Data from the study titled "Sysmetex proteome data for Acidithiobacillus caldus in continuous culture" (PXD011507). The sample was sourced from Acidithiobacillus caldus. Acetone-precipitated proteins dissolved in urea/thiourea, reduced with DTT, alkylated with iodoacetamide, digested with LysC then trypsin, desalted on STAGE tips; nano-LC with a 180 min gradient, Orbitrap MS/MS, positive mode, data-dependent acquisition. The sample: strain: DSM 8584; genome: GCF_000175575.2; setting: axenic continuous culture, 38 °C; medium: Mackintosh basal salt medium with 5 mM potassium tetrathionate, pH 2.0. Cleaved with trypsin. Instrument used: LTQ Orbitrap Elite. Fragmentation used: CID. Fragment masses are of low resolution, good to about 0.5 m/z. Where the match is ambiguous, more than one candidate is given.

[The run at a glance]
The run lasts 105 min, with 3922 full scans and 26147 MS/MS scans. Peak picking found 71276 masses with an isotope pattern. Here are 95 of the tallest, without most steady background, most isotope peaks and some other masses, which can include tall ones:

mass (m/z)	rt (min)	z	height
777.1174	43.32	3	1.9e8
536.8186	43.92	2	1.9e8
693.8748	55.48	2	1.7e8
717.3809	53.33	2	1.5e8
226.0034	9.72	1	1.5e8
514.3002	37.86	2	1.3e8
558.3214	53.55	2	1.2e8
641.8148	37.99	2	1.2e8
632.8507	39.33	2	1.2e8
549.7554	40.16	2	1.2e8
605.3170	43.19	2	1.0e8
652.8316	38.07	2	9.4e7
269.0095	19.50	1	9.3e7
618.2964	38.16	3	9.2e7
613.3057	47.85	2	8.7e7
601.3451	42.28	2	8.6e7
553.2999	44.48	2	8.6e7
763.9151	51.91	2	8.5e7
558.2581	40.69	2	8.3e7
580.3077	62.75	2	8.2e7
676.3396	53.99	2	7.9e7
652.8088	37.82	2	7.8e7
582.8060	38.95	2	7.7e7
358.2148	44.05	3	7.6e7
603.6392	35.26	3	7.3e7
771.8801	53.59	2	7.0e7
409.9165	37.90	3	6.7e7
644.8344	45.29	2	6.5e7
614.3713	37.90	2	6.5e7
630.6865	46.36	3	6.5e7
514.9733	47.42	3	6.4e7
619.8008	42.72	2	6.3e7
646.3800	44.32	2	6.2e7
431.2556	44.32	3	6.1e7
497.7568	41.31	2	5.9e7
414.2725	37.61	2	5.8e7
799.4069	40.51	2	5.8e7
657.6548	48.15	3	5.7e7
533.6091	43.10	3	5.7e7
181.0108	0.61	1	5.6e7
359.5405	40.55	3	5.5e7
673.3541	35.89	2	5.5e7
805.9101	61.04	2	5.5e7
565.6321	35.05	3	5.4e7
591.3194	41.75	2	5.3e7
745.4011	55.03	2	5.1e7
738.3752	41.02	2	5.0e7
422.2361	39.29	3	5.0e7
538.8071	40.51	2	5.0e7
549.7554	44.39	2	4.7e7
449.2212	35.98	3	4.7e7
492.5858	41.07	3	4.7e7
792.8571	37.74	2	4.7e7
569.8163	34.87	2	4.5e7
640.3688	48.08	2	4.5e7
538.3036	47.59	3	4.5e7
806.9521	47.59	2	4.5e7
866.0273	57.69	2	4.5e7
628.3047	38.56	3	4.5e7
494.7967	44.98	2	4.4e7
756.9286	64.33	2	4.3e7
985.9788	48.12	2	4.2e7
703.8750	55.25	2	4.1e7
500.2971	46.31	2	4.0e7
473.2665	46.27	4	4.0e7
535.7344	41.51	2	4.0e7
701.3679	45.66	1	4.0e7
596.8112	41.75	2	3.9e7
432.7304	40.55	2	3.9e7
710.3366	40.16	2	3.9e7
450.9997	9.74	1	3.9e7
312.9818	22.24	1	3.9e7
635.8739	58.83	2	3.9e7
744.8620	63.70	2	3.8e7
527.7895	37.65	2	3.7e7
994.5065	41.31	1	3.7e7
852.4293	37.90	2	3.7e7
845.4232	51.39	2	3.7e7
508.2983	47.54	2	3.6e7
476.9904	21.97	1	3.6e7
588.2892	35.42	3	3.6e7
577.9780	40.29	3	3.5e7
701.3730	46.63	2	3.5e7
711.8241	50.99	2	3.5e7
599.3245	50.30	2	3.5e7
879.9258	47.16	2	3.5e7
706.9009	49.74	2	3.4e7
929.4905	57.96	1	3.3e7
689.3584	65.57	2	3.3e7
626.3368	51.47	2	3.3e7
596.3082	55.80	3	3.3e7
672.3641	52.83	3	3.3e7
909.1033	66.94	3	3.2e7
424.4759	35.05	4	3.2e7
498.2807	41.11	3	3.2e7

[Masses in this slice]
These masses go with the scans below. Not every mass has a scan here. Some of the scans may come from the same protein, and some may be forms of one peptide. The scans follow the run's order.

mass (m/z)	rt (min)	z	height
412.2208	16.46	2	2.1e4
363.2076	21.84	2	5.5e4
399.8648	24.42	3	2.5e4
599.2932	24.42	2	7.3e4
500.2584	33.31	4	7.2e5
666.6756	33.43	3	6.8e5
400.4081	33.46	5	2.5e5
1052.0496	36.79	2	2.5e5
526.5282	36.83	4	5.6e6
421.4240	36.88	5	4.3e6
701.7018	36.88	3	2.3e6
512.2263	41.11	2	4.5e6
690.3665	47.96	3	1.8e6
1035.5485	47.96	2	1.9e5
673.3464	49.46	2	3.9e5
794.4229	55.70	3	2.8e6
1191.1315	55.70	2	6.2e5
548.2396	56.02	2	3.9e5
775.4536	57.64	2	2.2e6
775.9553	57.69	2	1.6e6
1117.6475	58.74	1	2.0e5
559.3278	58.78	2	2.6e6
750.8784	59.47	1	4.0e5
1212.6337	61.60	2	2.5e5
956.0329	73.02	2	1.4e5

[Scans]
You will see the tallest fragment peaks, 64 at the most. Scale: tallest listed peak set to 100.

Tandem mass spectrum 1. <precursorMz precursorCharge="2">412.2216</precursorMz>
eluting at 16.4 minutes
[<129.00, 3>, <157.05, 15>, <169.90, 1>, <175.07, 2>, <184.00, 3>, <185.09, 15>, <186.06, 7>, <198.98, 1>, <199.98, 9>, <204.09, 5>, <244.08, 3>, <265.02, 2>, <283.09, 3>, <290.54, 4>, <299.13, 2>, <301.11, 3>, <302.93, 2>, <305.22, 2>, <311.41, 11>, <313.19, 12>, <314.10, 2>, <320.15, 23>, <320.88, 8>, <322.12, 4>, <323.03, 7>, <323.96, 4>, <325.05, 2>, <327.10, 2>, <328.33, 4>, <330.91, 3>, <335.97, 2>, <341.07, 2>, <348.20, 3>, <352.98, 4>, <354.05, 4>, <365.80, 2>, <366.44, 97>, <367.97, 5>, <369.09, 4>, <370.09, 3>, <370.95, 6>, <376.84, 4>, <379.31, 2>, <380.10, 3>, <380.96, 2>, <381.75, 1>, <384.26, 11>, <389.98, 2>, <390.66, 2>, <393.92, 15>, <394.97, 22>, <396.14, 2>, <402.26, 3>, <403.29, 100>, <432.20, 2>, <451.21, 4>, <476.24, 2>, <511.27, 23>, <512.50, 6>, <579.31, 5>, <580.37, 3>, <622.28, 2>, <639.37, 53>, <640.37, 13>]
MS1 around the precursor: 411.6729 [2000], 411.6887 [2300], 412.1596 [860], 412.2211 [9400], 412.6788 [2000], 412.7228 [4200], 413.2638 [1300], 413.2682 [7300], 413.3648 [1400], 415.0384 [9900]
Match: AIQYSNK (prob. 98%)
Protein: FAD-linked oxidase (BAE27_12315, A0A1E7YK78)
Fragment assignments: a2 at 157.05, b2 at 185.09, y5-H2O++ at 311.41, b3 at 313.19, y5++ at 320.15, y3 at 348.20, precursor-H2O++ at 403.29, b4 at 476.24, y4 at 511.27, y5-NH3 at 622.28, y5 at 639.37, y5 isotope at 640.37

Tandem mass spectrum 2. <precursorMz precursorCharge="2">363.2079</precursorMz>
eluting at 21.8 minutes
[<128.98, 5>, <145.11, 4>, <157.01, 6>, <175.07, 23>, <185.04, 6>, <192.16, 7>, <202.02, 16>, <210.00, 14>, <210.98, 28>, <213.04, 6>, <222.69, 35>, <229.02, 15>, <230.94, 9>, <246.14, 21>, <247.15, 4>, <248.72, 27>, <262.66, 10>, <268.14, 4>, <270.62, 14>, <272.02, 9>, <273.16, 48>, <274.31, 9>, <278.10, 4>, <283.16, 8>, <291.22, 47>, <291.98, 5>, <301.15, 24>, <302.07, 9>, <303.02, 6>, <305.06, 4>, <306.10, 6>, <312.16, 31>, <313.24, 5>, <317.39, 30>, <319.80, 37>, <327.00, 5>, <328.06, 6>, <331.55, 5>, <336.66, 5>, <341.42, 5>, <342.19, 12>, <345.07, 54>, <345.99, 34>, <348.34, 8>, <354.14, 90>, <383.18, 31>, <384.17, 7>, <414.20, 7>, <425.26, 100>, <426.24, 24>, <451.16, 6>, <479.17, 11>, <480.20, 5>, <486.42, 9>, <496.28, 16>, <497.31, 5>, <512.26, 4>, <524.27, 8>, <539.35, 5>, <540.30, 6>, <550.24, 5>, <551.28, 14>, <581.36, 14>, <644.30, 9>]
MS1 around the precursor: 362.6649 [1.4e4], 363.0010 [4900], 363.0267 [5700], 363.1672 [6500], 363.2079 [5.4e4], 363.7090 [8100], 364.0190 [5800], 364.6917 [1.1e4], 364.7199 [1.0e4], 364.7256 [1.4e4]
Match: SGGVLHR (prob. 99%)
Protein: Large ribosomal subunit protein bL25 (rplY, A0A1E7YQ68)
Fragment assignments: b2 at 145.11, y1 at 175.07, b3 at 202.02, y4++ at 262.66, b4-H2O at 283.16, y5++ at 291.22, b4 at 301.15, y2 at 312.16, y6++ at 319.80, precursor-H2O++ at 354.14, b5 at 414.20, y3 at 425.26, y3 isotope at 426.24, y4 at 524.27, b6 at 551.28, y5 at 581.36

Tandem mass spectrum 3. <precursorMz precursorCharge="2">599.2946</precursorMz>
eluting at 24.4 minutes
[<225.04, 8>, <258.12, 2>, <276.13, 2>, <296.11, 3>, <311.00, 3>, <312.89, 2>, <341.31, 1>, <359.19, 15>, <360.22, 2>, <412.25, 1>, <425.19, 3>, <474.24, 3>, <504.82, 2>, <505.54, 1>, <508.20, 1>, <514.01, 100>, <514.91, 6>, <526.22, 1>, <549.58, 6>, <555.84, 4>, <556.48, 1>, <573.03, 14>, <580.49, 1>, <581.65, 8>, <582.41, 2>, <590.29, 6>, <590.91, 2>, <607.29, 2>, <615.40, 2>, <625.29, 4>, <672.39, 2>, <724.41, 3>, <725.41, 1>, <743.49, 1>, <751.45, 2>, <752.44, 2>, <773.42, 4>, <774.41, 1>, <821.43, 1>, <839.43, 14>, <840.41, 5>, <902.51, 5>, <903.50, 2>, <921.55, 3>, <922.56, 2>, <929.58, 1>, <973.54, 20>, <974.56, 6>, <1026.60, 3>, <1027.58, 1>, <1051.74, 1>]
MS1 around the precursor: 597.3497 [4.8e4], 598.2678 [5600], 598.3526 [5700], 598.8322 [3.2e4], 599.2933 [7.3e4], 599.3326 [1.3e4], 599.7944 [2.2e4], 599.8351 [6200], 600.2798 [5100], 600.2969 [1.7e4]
Match: SHAETVVDPDK (prob. 99%)
Protein: Cytochrome O ubiquinol oxidase (BAE27_09450, A0A1E7YLK6)
Fragment assignments: b2 at 225.04, b3 at 296.11, y3 at 359.19, y3 isotope at 360.22, b4 at 425.19, y4 at 474.24, b5 at 526.22, y10++ at 555.84, precursor-H2O++ at 590.29, b6 at 625.29, b7 at 724.41, b7 isotope at 725.41, y7 at 773.42, y7 isotope at 774.41, b8 at 839.43, b8 isotope at 840.41, y8 at 902.51, y8 isotope at 903.50, y9 at 973.54, y9 isotope at 974.56

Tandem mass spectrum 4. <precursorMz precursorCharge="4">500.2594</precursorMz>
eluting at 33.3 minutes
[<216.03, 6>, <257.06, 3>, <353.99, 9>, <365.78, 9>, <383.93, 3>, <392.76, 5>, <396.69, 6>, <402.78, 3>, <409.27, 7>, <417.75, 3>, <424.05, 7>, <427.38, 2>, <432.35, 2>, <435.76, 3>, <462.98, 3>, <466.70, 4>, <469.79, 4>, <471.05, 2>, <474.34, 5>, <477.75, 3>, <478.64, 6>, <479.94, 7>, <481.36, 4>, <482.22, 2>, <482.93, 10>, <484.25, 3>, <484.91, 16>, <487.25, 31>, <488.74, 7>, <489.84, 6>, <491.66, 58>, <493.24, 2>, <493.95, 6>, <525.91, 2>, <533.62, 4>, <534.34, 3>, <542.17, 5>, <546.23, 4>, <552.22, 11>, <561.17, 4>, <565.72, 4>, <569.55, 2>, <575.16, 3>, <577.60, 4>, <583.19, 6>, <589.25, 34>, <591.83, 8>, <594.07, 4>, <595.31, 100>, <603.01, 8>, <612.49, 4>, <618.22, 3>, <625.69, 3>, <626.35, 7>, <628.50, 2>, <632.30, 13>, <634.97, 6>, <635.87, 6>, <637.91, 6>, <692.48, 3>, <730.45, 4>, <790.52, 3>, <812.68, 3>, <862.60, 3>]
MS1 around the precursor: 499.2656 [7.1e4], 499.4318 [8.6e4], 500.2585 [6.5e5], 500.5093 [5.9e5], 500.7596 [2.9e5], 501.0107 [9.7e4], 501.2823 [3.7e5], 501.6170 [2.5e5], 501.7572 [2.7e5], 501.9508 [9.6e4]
Match: SQERPPVHIHSPEEVEK (prob. 99%)
Protein: Methionine aminopeptidase (map, A0A1E7YTF0)
Fragment assignments: b2 at 216.03, y6++ at 365.78, y4-NH3 at 487.25, y14+++ at 552.22, y15+++ at 595.31, y10++ at 603.01, y6 at 730.45

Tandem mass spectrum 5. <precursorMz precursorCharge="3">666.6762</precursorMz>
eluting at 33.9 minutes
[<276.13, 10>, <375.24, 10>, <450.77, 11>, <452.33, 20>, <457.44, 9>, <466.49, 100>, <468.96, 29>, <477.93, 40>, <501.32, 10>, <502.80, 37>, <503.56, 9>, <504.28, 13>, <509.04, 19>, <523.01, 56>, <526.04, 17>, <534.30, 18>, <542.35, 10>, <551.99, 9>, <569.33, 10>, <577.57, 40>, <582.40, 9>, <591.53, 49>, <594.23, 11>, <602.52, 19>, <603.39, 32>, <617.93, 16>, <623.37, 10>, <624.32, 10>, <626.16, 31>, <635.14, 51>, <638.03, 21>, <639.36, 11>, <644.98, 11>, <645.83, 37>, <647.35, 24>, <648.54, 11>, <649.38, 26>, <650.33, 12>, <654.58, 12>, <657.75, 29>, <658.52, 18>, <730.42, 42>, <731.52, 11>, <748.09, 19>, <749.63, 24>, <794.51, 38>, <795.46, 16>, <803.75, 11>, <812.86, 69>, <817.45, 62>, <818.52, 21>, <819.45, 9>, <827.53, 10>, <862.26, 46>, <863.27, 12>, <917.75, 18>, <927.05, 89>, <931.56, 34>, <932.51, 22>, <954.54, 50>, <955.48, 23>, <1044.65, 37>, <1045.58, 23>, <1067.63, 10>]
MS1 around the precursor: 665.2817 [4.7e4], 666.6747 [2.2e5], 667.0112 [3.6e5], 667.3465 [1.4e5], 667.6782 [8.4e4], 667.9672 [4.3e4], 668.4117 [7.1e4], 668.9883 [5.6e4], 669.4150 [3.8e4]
Match: SQERPPVHIHSPEEVEK (prob. 99%)
Protein: Methionine aminopeptidase (map, A0A1E7YTF0)
Fragment assignments: y2 at 276.13, y3 at 375.24, b8-H2O++ at 457.44, b8++ at 466.49, y8++ at 477.93, b4 at 501.32, y4 at 504.28, b9++ at 523.01, y9++ at 534.30, b10-H2O++ at 582.40, b10++ at 591.53, b11++ at 635.14, y6 at 730.42, y6 isotope at 731.52, b13++ at 748.09, y13++ at 749.63, b7 at 794.51, b7 isotope at 795.46, b14++ at 812.86, y7 at 817.45, y7 isotope at 818.52, y14++ at 827.53, b15++ at 862.26, b8 at 931.56, b8 isotope at 932.51, y8 at 954.54, y8 isotope at 955.48, b9 at 1044.65, b9 isotope at 1045.58, y9 at 1067.63

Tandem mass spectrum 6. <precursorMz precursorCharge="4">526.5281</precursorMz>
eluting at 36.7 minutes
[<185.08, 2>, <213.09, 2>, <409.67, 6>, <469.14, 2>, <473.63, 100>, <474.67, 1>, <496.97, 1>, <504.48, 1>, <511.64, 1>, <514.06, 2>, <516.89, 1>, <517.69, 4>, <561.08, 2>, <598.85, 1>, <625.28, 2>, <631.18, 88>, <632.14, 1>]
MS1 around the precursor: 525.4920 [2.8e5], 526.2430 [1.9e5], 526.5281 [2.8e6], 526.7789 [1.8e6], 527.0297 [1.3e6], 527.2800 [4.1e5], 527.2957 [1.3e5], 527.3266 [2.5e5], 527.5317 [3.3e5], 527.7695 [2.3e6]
Match: LVPLSHDDDKEVVSVHSAR (prob. 90%)
Protein: Large ribosomal subunit protein bL25 (rplY, A0A1E7YQ68)
Fragment assignments: a2 at 185.08, b2 at 213.09, y11+++ at 409.67, y17+++ at 631.18

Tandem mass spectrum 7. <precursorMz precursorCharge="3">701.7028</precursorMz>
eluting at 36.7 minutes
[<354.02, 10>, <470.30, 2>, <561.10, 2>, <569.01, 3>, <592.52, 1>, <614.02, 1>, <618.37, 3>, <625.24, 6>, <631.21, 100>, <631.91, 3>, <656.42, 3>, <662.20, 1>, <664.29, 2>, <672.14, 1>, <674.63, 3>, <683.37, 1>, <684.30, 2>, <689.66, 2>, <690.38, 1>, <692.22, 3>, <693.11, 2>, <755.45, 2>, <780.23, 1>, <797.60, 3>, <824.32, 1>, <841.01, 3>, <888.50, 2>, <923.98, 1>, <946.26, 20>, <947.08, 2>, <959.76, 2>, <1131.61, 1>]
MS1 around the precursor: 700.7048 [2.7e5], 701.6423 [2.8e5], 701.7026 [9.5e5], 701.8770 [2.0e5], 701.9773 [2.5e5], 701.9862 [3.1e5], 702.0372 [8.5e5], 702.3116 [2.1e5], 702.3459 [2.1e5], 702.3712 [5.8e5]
Match: LVPLSHDDDKEVVSVHSAR (prob. 99%)
Protein: Large ribosomal subunit protein bL25 (rplY, A0A1E7YQ68)
Fragment assignments: y17+++ at 631.21, y6 at 656.42, y7 at 755.45, y14++ at 797.60, y15++ at 841.01, y16-H2O++ at 888.50, y17++ at 946.26

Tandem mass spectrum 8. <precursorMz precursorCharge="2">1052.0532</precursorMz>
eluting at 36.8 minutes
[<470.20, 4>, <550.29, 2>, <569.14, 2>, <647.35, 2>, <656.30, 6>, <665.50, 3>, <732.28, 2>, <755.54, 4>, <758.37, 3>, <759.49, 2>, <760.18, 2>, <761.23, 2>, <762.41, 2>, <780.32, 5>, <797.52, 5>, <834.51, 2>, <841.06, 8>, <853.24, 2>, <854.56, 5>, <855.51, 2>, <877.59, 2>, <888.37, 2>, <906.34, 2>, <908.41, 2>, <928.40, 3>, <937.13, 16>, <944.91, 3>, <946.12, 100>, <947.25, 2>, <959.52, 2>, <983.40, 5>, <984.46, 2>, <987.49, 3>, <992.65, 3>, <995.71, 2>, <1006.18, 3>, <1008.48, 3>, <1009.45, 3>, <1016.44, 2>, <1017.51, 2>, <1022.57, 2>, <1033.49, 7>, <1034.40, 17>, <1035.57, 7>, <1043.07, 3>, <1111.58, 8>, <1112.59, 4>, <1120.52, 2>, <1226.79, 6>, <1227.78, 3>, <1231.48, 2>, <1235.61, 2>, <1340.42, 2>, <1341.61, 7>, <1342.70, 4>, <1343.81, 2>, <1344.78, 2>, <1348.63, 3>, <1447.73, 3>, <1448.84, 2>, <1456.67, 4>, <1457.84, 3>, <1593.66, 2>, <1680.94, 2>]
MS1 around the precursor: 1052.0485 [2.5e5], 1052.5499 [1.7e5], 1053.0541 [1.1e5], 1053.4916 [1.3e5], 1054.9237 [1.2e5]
The same neutral mass as scan 7, at another charge and at about the same time. Shared peaks include that scan's y6, y7, y14++, y15++ and y17++.
Match: LVPLSHDDDKEVVSVHSAR (prob. 99%)
Protein: Large ribosomal subunit protein bL25 (rplY, A0A1E7YQ68)
Fragment assignments: y4 at 470.20, b6 at 647.35, y6 at 656.30, y7 at 755.54, b7 at 762.41, y14++ at 797.52, y15++ at 841.06, y8 at 854.56, y8 isotope at 855.51, y17-H2O++ at 937.13, y17++ at 946.12, y9 at 983.40, y9 isotope at 984.46, precursor-H2O++ at 1043.07, y10 at 1111.58, y10 isotope at 1112.59, b10 at 1120.52, y12 at 1341.61, y12 isotope at 1342.70, b12 at 1348.63, b13 at 1447.73, b13 isotope at 1448.84, y13 at 1456.67, y13 isotope at 1457.84, y14 at 1593.66

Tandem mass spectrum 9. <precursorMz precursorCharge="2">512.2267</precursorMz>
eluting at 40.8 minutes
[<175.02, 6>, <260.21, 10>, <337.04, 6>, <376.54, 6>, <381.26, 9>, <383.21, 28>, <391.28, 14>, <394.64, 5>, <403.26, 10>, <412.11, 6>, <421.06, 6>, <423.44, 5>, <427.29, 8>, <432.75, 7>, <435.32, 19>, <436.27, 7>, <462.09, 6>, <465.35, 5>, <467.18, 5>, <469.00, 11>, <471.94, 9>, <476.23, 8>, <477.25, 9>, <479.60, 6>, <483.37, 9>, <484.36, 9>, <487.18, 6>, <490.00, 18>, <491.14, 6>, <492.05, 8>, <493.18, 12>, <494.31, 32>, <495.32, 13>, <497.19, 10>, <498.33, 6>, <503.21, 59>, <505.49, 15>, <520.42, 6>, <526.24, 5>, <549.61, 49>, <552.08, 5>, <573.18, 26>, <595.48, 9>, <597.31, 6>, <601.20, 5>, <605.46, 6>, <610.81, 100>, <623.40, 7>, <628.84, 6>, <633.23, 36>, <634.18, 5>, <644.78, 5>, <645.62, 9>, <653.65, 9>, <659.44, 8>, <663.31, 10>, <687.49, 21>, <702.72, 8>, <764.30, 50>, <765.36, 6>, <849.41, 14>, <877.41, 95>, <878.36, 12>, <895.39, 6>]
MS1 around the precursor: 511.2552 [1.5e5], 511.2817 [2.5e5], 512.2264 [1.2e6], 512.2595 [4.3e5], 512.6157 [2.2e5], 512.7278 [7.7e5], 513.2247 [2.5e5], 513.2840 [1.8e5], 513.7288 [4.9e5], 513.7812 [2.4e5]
Match: unassigned

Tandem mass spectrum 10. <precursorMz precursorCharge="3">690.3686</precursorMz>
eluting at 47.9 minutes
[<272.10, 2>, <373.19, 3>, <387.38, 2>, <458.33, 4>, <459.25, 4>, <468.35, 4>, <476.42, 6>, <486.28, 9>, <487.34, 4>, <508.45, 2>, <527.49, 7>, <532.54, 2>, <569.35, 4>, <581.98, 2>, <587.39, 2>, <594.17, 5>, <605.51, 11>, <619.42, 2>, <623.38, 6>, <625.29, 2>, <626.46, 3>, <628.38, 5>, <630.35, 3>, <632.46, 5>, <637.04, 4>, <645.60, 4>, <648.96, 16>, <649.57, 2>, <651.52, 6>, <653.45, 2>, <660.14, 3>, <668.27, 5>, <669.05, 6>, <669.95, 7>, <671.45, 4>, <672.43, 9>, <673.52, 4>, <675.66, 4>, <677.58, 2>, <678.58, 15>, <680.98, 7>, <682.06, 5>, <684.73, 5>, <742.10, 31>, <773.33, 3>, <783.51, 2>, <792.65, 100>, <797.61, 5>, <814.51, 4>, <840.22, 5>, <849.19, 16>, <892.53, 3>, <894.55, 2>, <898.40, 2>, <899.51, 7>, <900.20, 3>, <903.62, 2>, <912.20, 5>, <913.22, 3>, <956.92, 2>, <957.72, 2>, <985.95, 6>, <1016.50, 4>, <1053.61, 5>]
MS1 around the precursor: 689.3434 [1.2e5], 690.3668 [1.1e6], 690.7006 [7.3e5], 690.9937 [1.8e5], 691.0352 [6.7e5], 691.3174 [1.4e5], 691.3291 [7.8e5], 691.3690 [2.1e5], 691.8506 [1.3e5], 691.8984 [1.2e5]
Match: VGDTLTDASRPAAQPLPGFR (prob. 99%)
Protein: Elongation factor 4 (lepA, A0A1E7YPZ1)
Fragment assignments: b3 at 272.10, b4 at 373.19, y4 at 476.42, b5 at 486.28, y10++ at 527.49, b6-H2O at 569.35, b6 at 587.39, y11++ at 605.51, b13++ at 628.38, y12++ at 648.96, y14++ at 742.10, b8 at 773.33, y15++ at 792.65, y7 at 814.51, y16++ at 849.19, y17++ at 899.51, b10 at 1016.50, y10 at 1053.61

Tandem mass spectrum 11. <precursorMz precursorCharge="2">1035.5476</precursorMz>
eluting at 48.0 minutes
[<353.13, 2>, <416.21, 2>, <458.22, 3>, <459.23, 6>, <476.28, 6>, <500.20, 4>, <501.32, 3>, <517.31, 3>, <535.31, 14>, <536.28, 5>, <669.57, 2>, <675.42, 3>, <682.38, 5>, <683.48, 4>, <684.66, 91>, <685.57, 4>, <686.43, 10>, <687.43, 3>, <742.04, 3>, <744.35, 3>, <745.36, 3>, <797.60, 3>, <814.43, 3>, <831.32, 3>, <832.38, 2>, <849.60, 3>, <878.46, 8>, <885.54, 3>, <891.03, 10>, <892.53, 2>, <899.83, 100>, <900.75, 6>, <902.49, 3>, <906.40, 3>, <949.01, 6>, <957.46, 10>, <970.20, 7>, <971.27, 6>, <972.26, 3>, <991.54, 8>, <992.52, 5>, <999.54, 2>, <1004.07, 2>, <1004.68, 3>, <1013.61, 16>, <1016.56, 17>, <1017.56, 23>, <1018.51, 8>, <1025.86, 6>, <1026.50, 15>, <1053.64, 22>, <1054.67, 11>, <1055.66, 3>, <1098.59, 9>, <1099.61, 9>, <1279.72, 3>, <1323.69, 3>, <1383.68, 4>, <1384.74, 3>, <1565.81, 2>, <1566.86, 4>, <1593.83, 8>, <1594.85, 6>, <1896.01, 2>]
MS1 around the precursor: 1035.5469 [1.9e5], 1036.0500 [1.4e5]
Match: VGDTLTDASRPAAQPLPGFR as its M+1 isotope (prob. 90%)
Protein: Elongation factor 4 (lepA, A0A1E7YPZ1)
Fragment assignments: y4-NH3 at 459.23, y4 at 476.28, y13++ at 684.66, y6 at 686.43, y6 isotope at 687.43, y14++ at 742.04, y7 at 814.43, y8 at 885.54, y17++ at 899.83, y18++ at 957.46, b10-NH3 at 999.54, b10 at 1016.56, y10 at 1053.64, y10 isotope at 1054.67, y12-NH3 at 1279.72, b14 at 1383.68, b14 isotope at 1384.74, y15-NH3 at 1566.86, b16 at 1593.83, b16 isotope at 1594.85, y18-NH3 at 1896.01

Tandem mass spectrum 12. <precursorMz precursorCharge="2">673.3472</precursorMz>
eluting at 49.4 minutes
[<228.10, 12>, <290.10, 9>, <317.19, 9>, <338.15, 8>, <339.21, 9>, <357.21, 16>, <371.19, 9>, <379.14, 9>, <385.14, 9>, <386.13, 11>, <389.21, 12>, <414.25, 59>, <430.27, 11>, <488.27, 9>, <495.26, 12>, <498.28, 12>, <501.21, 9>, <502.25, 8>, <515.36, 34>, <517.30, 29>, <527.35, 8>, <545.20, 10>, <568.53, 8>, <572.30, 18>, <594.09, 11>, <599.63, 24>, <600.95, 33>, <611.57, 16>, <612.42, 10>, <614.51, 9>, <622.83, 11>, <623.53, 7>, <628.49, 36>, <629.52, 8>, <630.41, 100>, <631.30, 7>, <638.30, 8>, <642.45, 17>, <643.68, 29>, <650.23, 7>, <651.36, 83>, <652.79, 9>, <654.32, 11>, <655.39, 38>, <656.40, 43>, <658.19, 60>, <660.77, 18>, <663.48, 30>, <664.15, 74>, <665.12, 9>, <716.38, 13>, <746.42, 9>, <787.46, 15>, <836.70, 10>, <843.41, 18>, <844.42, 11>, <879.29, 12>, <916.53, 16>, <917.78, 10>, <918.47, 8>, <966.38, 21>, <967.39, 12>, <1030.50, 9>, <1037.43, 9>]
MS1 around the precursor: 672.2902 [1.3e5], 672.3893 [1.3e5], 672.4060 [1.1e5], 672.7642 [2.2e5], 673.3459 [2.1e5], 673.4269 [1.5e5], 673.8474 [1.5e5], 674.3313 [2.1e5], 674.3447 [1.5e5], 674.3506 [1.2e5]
Match: AMLNEADLVVDR (prob. 99%)
Protein: FAD-linked oxidase (BAE27_12315, A0A1E7YK78)
Fragment assignments: y2 at 290.10, y3-H2O at 371.19, y3 at 389.21, b4 at 430.27, y4 at 488.27, y10++ at 572.30, b6 at 630.41, b6 isotope at 631.30, precursor-H2O++ at 664.15, y6 at 716.38, y7 at 787.46, y8 at 916.53, y9 at 1030.50

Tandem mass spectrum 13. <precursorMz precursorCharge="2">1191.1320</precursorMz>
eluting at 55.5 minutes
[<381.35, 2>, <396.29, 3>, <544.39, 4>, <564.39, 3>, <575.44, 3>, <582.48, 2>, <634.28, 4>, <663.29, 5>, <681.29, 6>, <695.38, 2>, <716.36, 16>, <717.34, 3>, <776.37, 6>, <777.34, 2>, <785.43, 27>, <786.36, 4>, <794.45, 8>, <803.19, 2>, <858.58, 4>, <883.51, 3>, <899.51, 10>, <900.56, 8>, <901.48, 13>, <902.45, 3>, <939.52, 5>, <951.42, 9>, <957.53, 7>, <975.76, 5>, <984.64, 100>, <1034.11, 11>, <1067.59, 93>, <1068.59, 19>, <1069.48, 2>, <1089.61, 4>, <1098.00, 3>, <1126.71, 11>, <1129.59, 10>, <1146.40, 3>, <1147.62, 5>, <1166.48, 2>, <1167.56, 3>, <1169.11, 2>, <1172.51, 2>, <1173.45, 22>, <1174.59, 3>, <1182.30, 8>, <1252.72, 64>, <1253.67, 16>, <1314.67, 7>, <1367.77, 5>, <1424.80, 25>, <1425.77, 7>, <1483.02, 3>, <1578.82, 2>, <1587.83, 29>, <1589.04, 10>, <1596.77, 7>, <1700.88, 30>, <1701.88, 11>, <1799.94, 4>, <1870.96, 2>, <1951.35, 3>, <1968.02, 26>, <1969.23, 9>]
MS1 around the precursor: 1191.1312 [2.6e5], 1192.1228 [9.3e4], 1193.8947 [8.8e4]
Match: EGQVPAVLYGDGKPANPLSLEAR (prob. 99%)
Protein: Large ribosomal subunit protein bL25 (rplY, A0A1E7YQ68)
Fragment assignments: b4-H2O at 396.29, b6-H2O at 564.39, y5 at 575.44, b6 at 582.48, b7-H2O at 663.29, b7 at 681.29, b8-H2O at 776.37, y7 at 785.43, y7 isotope at 786.36, b8 at 794.45, y8 at 899.51, b9-H2O at 939.52, b9 at 957.53, y19++ at 984.64, y20++ at 1034.11, y10 at 1067.59, y10 isotope at 1068.59, y21++ at 1098.00, y22++ at 1126.71, b11 at 1129.59, precursor-H2O++ at 1182.30, y12 at 1252.72, y12 isotope at 1253.67, b13 at 1314.67, y13 at 1367.77, y14 at 1424.80, y14 isotope at 1425.77, b16-H2O at 1578.82, y15 at 1587.83, b16 at 1596.77, y16 at 1700.88, y16 isotope at 1701.88, y17 at 1799.94, y18 at 1870.96, y19 at 1968.02

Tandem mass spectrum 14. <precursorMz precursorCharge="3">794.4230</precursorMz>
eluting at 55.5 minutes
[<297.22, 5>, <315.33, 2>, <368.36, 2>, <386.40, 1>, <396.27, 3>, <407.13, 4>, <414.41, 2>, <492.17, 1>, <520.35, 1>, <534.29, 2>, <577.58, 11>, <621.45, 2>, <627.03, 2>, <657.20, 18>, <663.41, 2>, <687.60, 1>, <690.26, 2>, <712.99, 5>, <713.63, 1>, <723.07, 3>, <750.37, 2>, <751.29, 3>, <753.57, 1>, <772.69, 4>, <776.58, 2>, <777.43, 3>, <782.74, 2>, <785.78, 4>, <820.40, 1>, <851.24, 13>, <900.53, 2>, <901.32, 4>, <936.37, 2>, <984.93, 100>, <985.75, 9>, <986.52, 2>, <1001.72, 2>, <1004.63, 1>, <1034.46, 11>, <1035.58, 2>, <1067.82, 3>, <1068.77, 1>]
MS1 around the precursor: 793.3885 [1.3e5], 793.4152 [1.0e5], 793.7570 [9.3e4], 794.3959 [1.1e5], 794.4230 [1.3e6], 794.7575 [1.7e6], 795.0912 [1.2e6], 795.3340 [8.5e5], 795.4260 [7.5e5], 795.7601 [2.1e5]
The same neutral mass as scan 13, in a different charge state and at about the same time. Shared peaks include scan 13's y10, y19++ and y20++.
Match: EGQVPAVLYGDGKPANPLSLEAR (prob. 90%)
Protein: Large ribosomal subunit protein bL25 (rplY, A0A1E7YQ68)
Fragment assignments: b3-H2O at 297.22, b4-H2O at 396.27, b4 at 414.41, y14++ at 712.99, y16++ at 851.24, y17++ at 900.53, y19++ at 984.93, y20++ at 1034.46, y10 at 1067.82, y10 isotope at 1068.77

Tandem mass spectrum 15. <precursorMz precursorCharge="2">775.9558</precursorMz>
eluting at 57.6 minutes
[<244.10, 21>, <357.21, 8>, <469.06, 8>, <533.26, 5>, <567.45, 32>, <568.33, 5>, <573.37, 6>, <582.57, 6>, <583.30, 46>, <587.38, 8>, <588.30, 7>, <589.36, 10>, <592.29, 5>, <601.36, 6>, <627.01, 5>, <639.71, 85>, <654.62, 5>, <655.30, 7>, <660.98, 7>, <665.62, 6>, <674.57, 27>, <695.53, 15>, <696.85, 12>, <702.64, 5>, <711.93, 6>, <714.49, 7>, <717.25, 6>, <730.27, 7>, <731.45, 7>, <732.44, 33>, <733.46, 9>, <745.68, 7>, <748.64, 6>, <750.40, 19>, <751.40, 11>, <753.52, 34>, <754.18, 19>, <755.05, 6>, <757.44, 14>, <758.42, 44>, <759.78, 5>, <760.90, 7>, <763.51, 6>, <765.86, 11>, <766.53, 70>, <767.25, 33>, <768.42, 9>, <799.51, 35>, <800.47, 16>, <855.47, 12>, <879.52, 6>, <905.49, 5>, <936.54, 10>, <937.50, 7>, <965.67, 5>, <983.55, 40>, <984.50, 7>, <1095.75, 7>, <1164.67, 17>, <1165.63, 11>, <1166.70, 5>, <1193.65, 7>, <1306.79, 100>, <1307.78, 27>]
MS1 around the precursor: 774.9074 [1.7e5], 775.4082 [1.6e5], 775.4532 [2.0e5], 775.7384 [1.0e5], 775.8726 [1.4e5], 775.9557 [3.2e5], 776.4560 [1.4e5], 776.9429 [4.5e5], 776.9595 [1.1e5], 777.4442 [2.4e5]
Match: AQALASELAQPLIPK as its M+1 isotope (prob. 99%)
Protein: FAD-linked oxidase (BAE27_12315, A0A1E7YK78)
Fragment assignments: y2 at 244.10, y3 at 357.21, y5 at 567.45, y5 isotope at 568.33, y6 at 695.53, b9 at 855.47, y8 at 879.52, b10-H2O at 965.67, b10 at 983.55, b10 isotope at 984.50, y10 at 1095.75, b12 at 1193.65, b13 at 1306.79, b13 isotope at 1307.78

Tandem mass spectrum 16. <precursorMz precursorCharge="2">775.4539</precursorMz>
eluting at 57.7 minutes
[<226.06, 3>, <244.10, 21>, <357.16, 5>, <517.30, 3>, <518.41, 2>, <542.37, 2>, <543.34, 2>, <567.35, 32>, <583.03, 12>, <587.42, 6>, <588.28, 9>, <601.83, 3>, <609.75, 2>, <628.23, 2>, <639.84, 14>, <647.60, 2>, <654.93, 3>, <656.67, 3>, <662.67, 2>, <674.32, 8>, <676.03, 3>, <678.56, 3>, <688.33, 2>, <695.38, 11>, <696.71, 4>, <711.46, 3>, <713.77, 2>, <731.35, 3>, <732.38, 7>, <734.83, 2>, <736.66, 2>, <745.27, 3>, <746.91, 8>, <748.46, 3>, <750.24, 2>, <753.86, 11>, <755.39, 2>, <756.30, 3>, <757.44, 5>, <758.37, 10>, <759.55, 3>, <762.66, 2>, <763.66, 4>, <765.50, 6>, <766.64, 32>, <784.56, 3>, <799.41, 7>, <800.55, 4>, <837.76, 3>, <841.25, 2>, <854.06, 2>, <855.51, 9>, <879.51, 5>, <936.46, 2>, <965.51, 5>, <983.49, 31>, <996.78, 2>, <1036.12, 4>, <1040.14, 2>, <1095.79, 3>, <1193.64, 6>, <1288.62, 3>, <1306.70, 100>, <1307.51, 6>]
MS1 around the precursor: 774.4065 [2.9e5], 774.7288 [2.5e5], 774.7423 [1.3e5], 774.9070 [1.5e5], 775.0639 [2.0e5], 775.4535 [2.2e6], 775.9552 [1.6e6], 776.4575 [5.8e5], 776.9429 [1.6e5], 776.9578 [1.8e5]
Match: AQALASELAQPLIPK (prob. 99%)
Protein: FAD-linked oxidase (BAE27_12315, A0A1E7YK78)
Fragment assignments: y2-H2O at 226.06, y2 at 244.10, y3 at 357.16, b6 at 542.37, y5 at 567.35, y6 at 695.38, y7-H2O at 748.46, precursor-H2O++ at 766.64, b9 at 855.51, y8 at 879.51, b10-H2O at 965.51, b10 at 983.49, b12 at 1193.64, b13-H2O at 1288.62, b13 at 1306.70, b13 isotope at 1307.51

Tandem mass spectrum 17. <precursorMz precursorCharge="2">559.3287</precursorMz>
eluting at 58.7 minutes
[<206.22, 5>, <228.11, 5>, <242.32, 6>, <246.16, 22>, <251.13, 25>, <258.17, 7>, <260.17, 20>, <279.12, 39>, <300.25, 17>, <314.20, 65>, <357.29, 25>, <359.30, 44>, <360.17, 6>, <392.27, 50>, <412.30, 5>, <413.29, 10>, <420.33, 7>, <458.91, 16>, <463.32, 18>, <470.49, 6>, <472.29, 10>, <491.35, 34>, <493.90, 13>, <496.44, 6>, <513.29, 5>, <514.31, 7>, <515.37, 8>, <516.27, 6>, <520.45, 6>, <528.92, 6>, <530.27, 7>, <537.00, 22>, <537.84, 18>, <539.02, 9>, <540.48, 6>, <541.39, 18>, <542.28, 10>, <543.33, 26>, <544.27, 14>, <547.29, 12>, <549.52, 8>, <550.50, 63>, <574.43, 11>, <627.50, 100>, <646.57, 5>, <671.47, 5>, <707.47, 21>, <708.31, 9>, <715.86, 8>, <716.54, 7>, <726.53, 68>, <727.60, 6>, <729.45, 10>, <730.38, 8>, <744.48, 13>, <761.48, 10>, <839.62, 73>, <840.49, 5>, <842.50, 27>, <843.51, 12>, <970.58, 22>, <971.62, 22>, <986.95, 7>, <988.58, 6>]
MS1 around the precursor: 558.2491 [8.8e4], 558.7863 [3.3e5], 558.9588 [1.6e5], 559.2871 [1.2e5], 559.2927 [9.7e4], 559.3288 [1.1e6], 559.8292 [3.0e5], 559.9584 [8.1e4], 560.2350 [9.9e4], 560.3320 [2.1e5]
Match: MFLVGNVPLK (prob. 99%)
Protein: Methionine aminopeptidase (map, A0A1E7YTF0)
Fragment assignments: y2-H2O at 242.32, a2 at 251.13, y2 at 260.17, b2 at 279.12, y6++ at 314.20, y3 at 357.29, b3 at 392.27, y8++ at 420.33, a4 at 463.32, b4 at 491.35, y9++ at 493.90, a5 at 520.45, b5-H2O at 530.27, precursor-H2O++ at 550.50, y6 at 627.50, y7 at 726.53, y7 isotope at 727.60, b7-NH3 at 744.48, b7 at 761.48, y8 at 839.62, b9 at 971.62

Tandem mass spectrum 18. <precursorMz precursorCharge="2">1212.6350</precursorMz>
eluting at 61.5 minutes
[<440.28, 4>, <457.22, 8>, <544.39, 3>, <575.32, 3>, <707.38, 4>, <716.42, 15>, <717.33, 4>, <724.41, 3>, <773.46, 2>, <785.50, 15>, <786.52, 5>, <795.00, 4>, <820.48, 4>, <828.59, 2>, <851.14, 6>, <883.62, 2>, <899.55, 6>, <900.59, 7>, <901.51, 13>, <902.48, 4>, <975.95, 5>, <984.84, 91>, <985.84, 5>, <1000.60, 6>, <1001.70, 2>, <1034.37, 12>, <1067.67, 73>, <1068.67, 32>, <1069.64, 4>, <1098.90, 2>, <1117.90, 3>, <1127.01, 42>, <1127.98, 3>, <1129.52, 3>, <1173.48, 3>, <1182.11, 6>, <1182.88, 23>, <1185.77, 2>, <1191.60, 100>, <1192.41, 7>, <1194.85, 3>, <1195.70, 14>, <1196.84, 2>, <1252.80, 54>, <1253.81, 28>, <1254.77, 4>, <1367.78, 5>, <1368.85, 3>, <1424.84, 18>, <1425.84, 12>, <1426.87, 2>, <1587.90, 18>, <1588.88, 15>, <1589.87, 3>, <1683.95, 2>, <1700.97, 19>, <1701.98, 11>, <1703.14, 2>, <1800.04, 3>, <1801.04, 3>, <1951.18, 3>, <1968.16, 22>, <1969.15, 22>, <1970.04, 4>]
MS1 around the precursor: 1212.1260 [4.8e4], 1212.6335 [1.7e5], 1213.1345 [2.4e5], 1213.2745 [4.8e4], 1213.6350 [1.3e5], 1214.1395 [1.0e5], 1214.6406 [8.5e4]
Compared with scan 13, the neutral mass is about 43.01 Da heavier. The peaks in common include scan 13's y14, y15, y16, y17, y19, y19++, y20++ and y22++. Moved by the same mass: scan 13's b7 to 724.41, b9 to 1000.60.
Match: (carb)-EGQVPAVLYGDGKPANPLSLEAR (prob. 85%)
Protein: Large ribosomal subunit protein bL25 (rplY, A0A1E7YQ68)
Fragment assignments: b4-NH3 at 440.28, b4 at 457.22, y5 at 575.32, b7-NH3 at 707.38, b7 at 724.41, y7 at 785.50, y7 isotope at 786.52, b8-NH3 at 820.48, y16++ at 851.14, y8 at 899.55, y17++ at 900.59, y19++ at 984.84, b9 at 1000.60, b9 isotope at 1001.70, y20++ at 1034.37, y10 at 1067.67, y10 isotope at 1068.67, y22++ at 1127.01, y11 at 1195.70, y11 isotope at 1196.84, y12 at 1252.80, y12 isotope at 1253.81, y13 at 1367.78, y13 isotope at 1368.85, y14 at 1424.84, y14 isotope at 1425.84, y15 at 1587.90, y15 isotope at 1588.88, y16-NH3 at 1683.95, y16 at 1700.97, y16 isotope at 1701.98, y17 at 1800.04, y17 isotope at 1801.04, y19-NH3 at 1951.18, y19 at 1968.16, y19 isotope at 1969.15

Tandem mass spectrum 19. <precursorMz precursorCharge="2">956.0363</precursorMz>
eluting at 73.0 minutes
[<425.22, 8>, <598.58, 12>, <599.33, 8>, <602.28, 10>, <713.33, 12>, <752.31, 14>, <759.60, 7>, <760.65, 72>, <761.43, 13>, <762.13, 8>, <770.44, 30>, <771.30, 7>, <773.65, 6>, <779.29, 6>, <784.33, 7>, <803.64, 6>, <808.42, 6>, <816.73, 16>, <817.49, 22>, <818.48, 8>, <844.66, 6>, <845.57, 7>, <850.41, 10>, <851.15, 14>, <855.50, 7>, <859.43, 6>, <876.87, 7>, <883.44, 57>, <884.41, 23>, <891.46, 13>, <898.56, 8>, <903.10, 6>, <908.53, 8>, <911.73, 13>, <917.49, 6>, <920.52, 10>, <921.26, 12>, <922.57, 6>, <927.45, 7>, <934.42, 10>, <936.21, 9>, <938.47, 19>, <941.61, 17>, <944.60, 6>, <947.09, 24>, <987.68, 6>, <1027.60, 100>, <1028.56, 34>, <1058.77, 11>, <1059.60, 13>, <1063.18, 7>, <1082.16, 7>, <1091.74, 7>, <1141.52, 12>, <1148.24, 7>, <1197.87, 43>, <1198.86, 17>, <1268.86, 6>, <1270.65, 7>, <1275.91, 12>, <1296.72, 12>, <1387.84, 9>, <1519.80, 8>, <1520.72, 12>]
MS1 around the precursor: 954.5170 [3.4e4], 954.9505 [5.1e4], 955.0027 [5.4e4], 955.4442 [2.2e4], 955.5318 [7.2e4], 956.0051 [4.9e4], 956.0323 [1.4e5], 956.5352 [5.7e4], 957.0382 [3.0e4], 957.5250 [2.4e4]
Match: EIEEIVGLPAADAILASAK as its M+1 isotope (prob. 70%)
Protein: Elongation factor 4 (lepA, A0A1E7YPZ1), if the peptide is right
Fragment assignments: y13++ at 599.33, y6 at 602.28, b6 at 713.33, b7-H2O at 752.31, b7 at 770.44, b7 isotope at 771.30, a8 at 855.50, y9 at 859.43, b8 at 883.44, b8 isotope at 884.41, y18++ at 891.46, y11 at 1027.60, y11 isotope at 1028.56, y13 at 1197.87, y13 isotope at 1198.86, y14 at 1296.72

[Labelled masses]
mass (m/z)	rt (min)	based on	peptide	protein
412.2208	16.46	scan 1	AIQYSNK	FAD-linked oxidase (A0A1E7YK78)
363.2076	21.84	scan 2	SGGVLHR	rplY
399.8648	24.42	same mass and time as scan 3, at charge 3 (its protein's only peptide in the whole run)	SHAETVVDPDK	Cytochrome O ubiquinol oxidase (A0A1E7YLK6) (rests on one peptide)
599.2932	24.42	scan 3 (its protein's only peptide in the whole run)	SHAETVVDPDK	Cytochrome O ubiquinol oxidase (A0A1E7YLK6) (rests on one peptide)
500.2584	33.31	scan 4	SQERPPVHIHSPEEVEK	map
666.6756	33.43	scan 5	SQERPPVHIHSPEEVEK	map
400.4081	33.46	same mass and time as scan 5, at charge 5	SQERPPVHIHSPEEVEK	map
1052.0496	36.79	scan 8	LVPLSHDDDKEVVSVHSAR	rplY
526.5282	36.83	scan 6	LVPLSHDDDKEVVSVHSAR	rplY
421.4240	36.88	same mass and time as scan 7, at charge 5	LVPLSHDDDKEVVSVHSAR	rplY
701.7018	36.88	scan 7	LVPLSHDDDKEVVSVHSAR	rplY
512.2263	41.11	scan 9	unlabelled	-
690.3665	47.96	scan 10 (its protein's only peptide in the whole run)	VGDTLTDASRPAAQPLPGFR	lepA (rests on one peptide)
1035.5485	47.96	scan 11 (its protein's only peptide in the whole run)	VGDTLTDASRPAAQPLPGFR as its M+1 isotope	lepA (rests on one peptide)
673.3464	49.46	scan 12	AMLNEADLVVDR	FAD-linked oxidase (A0A1E7YK78)
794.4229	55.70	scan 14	EGQVPAVLYGDGKPANPLSLEAR	rplY
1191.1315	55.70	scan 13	EGQVPAVLYGDGKPANPLSLEAR	rplY
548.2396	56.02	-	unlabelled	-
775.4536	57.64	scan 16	AQALASELAQPLIPK	FAD-linked oxidase (A0A1E7YK78)
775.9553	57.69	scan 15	AQALASELAQPLIPK as its M+1 isotope	FAD-linked oxidase (A0A1E7YK78)
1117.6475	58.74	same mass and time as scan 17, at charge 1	MFLVGNVPLK	map
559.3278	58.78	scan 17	MFLVGNVPLK	map
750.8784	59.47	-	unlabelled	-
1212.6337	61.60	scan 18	(carb)-EGQVPAVLYGDGKPANPLSLEAR	rplY
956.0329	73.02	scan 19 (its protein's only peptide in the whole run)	EIEEIVGLPAADAILASAK as its M+1 isotope (uncertain)	lepA, if the peptide is right (rests on one peptide)

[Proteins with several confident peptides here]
- Scans 1, 12, 15 and 16: 3 peptides of FAD-linked oxidase (BAE27_12315, A0A1E7YK78). These scans cover residues 445-451, 711-722 and 943-957 of its 1278 residues.
- Scans 2, 6, 7, 8, 13, 14 and 18: 3 peptides of Large ribosomal subunit protein bL25 (rplY, A0A1E7YQ68). These scans cover residues 27-49, 123-129 and 173-191 of its 209 residues.
- Scans 4, 5 and 17: 2 peptides of Methionine aminopeptidase (map, A0A1E7YTF0). These scans cover residues 5-21 and 125-134 of its 269 residues.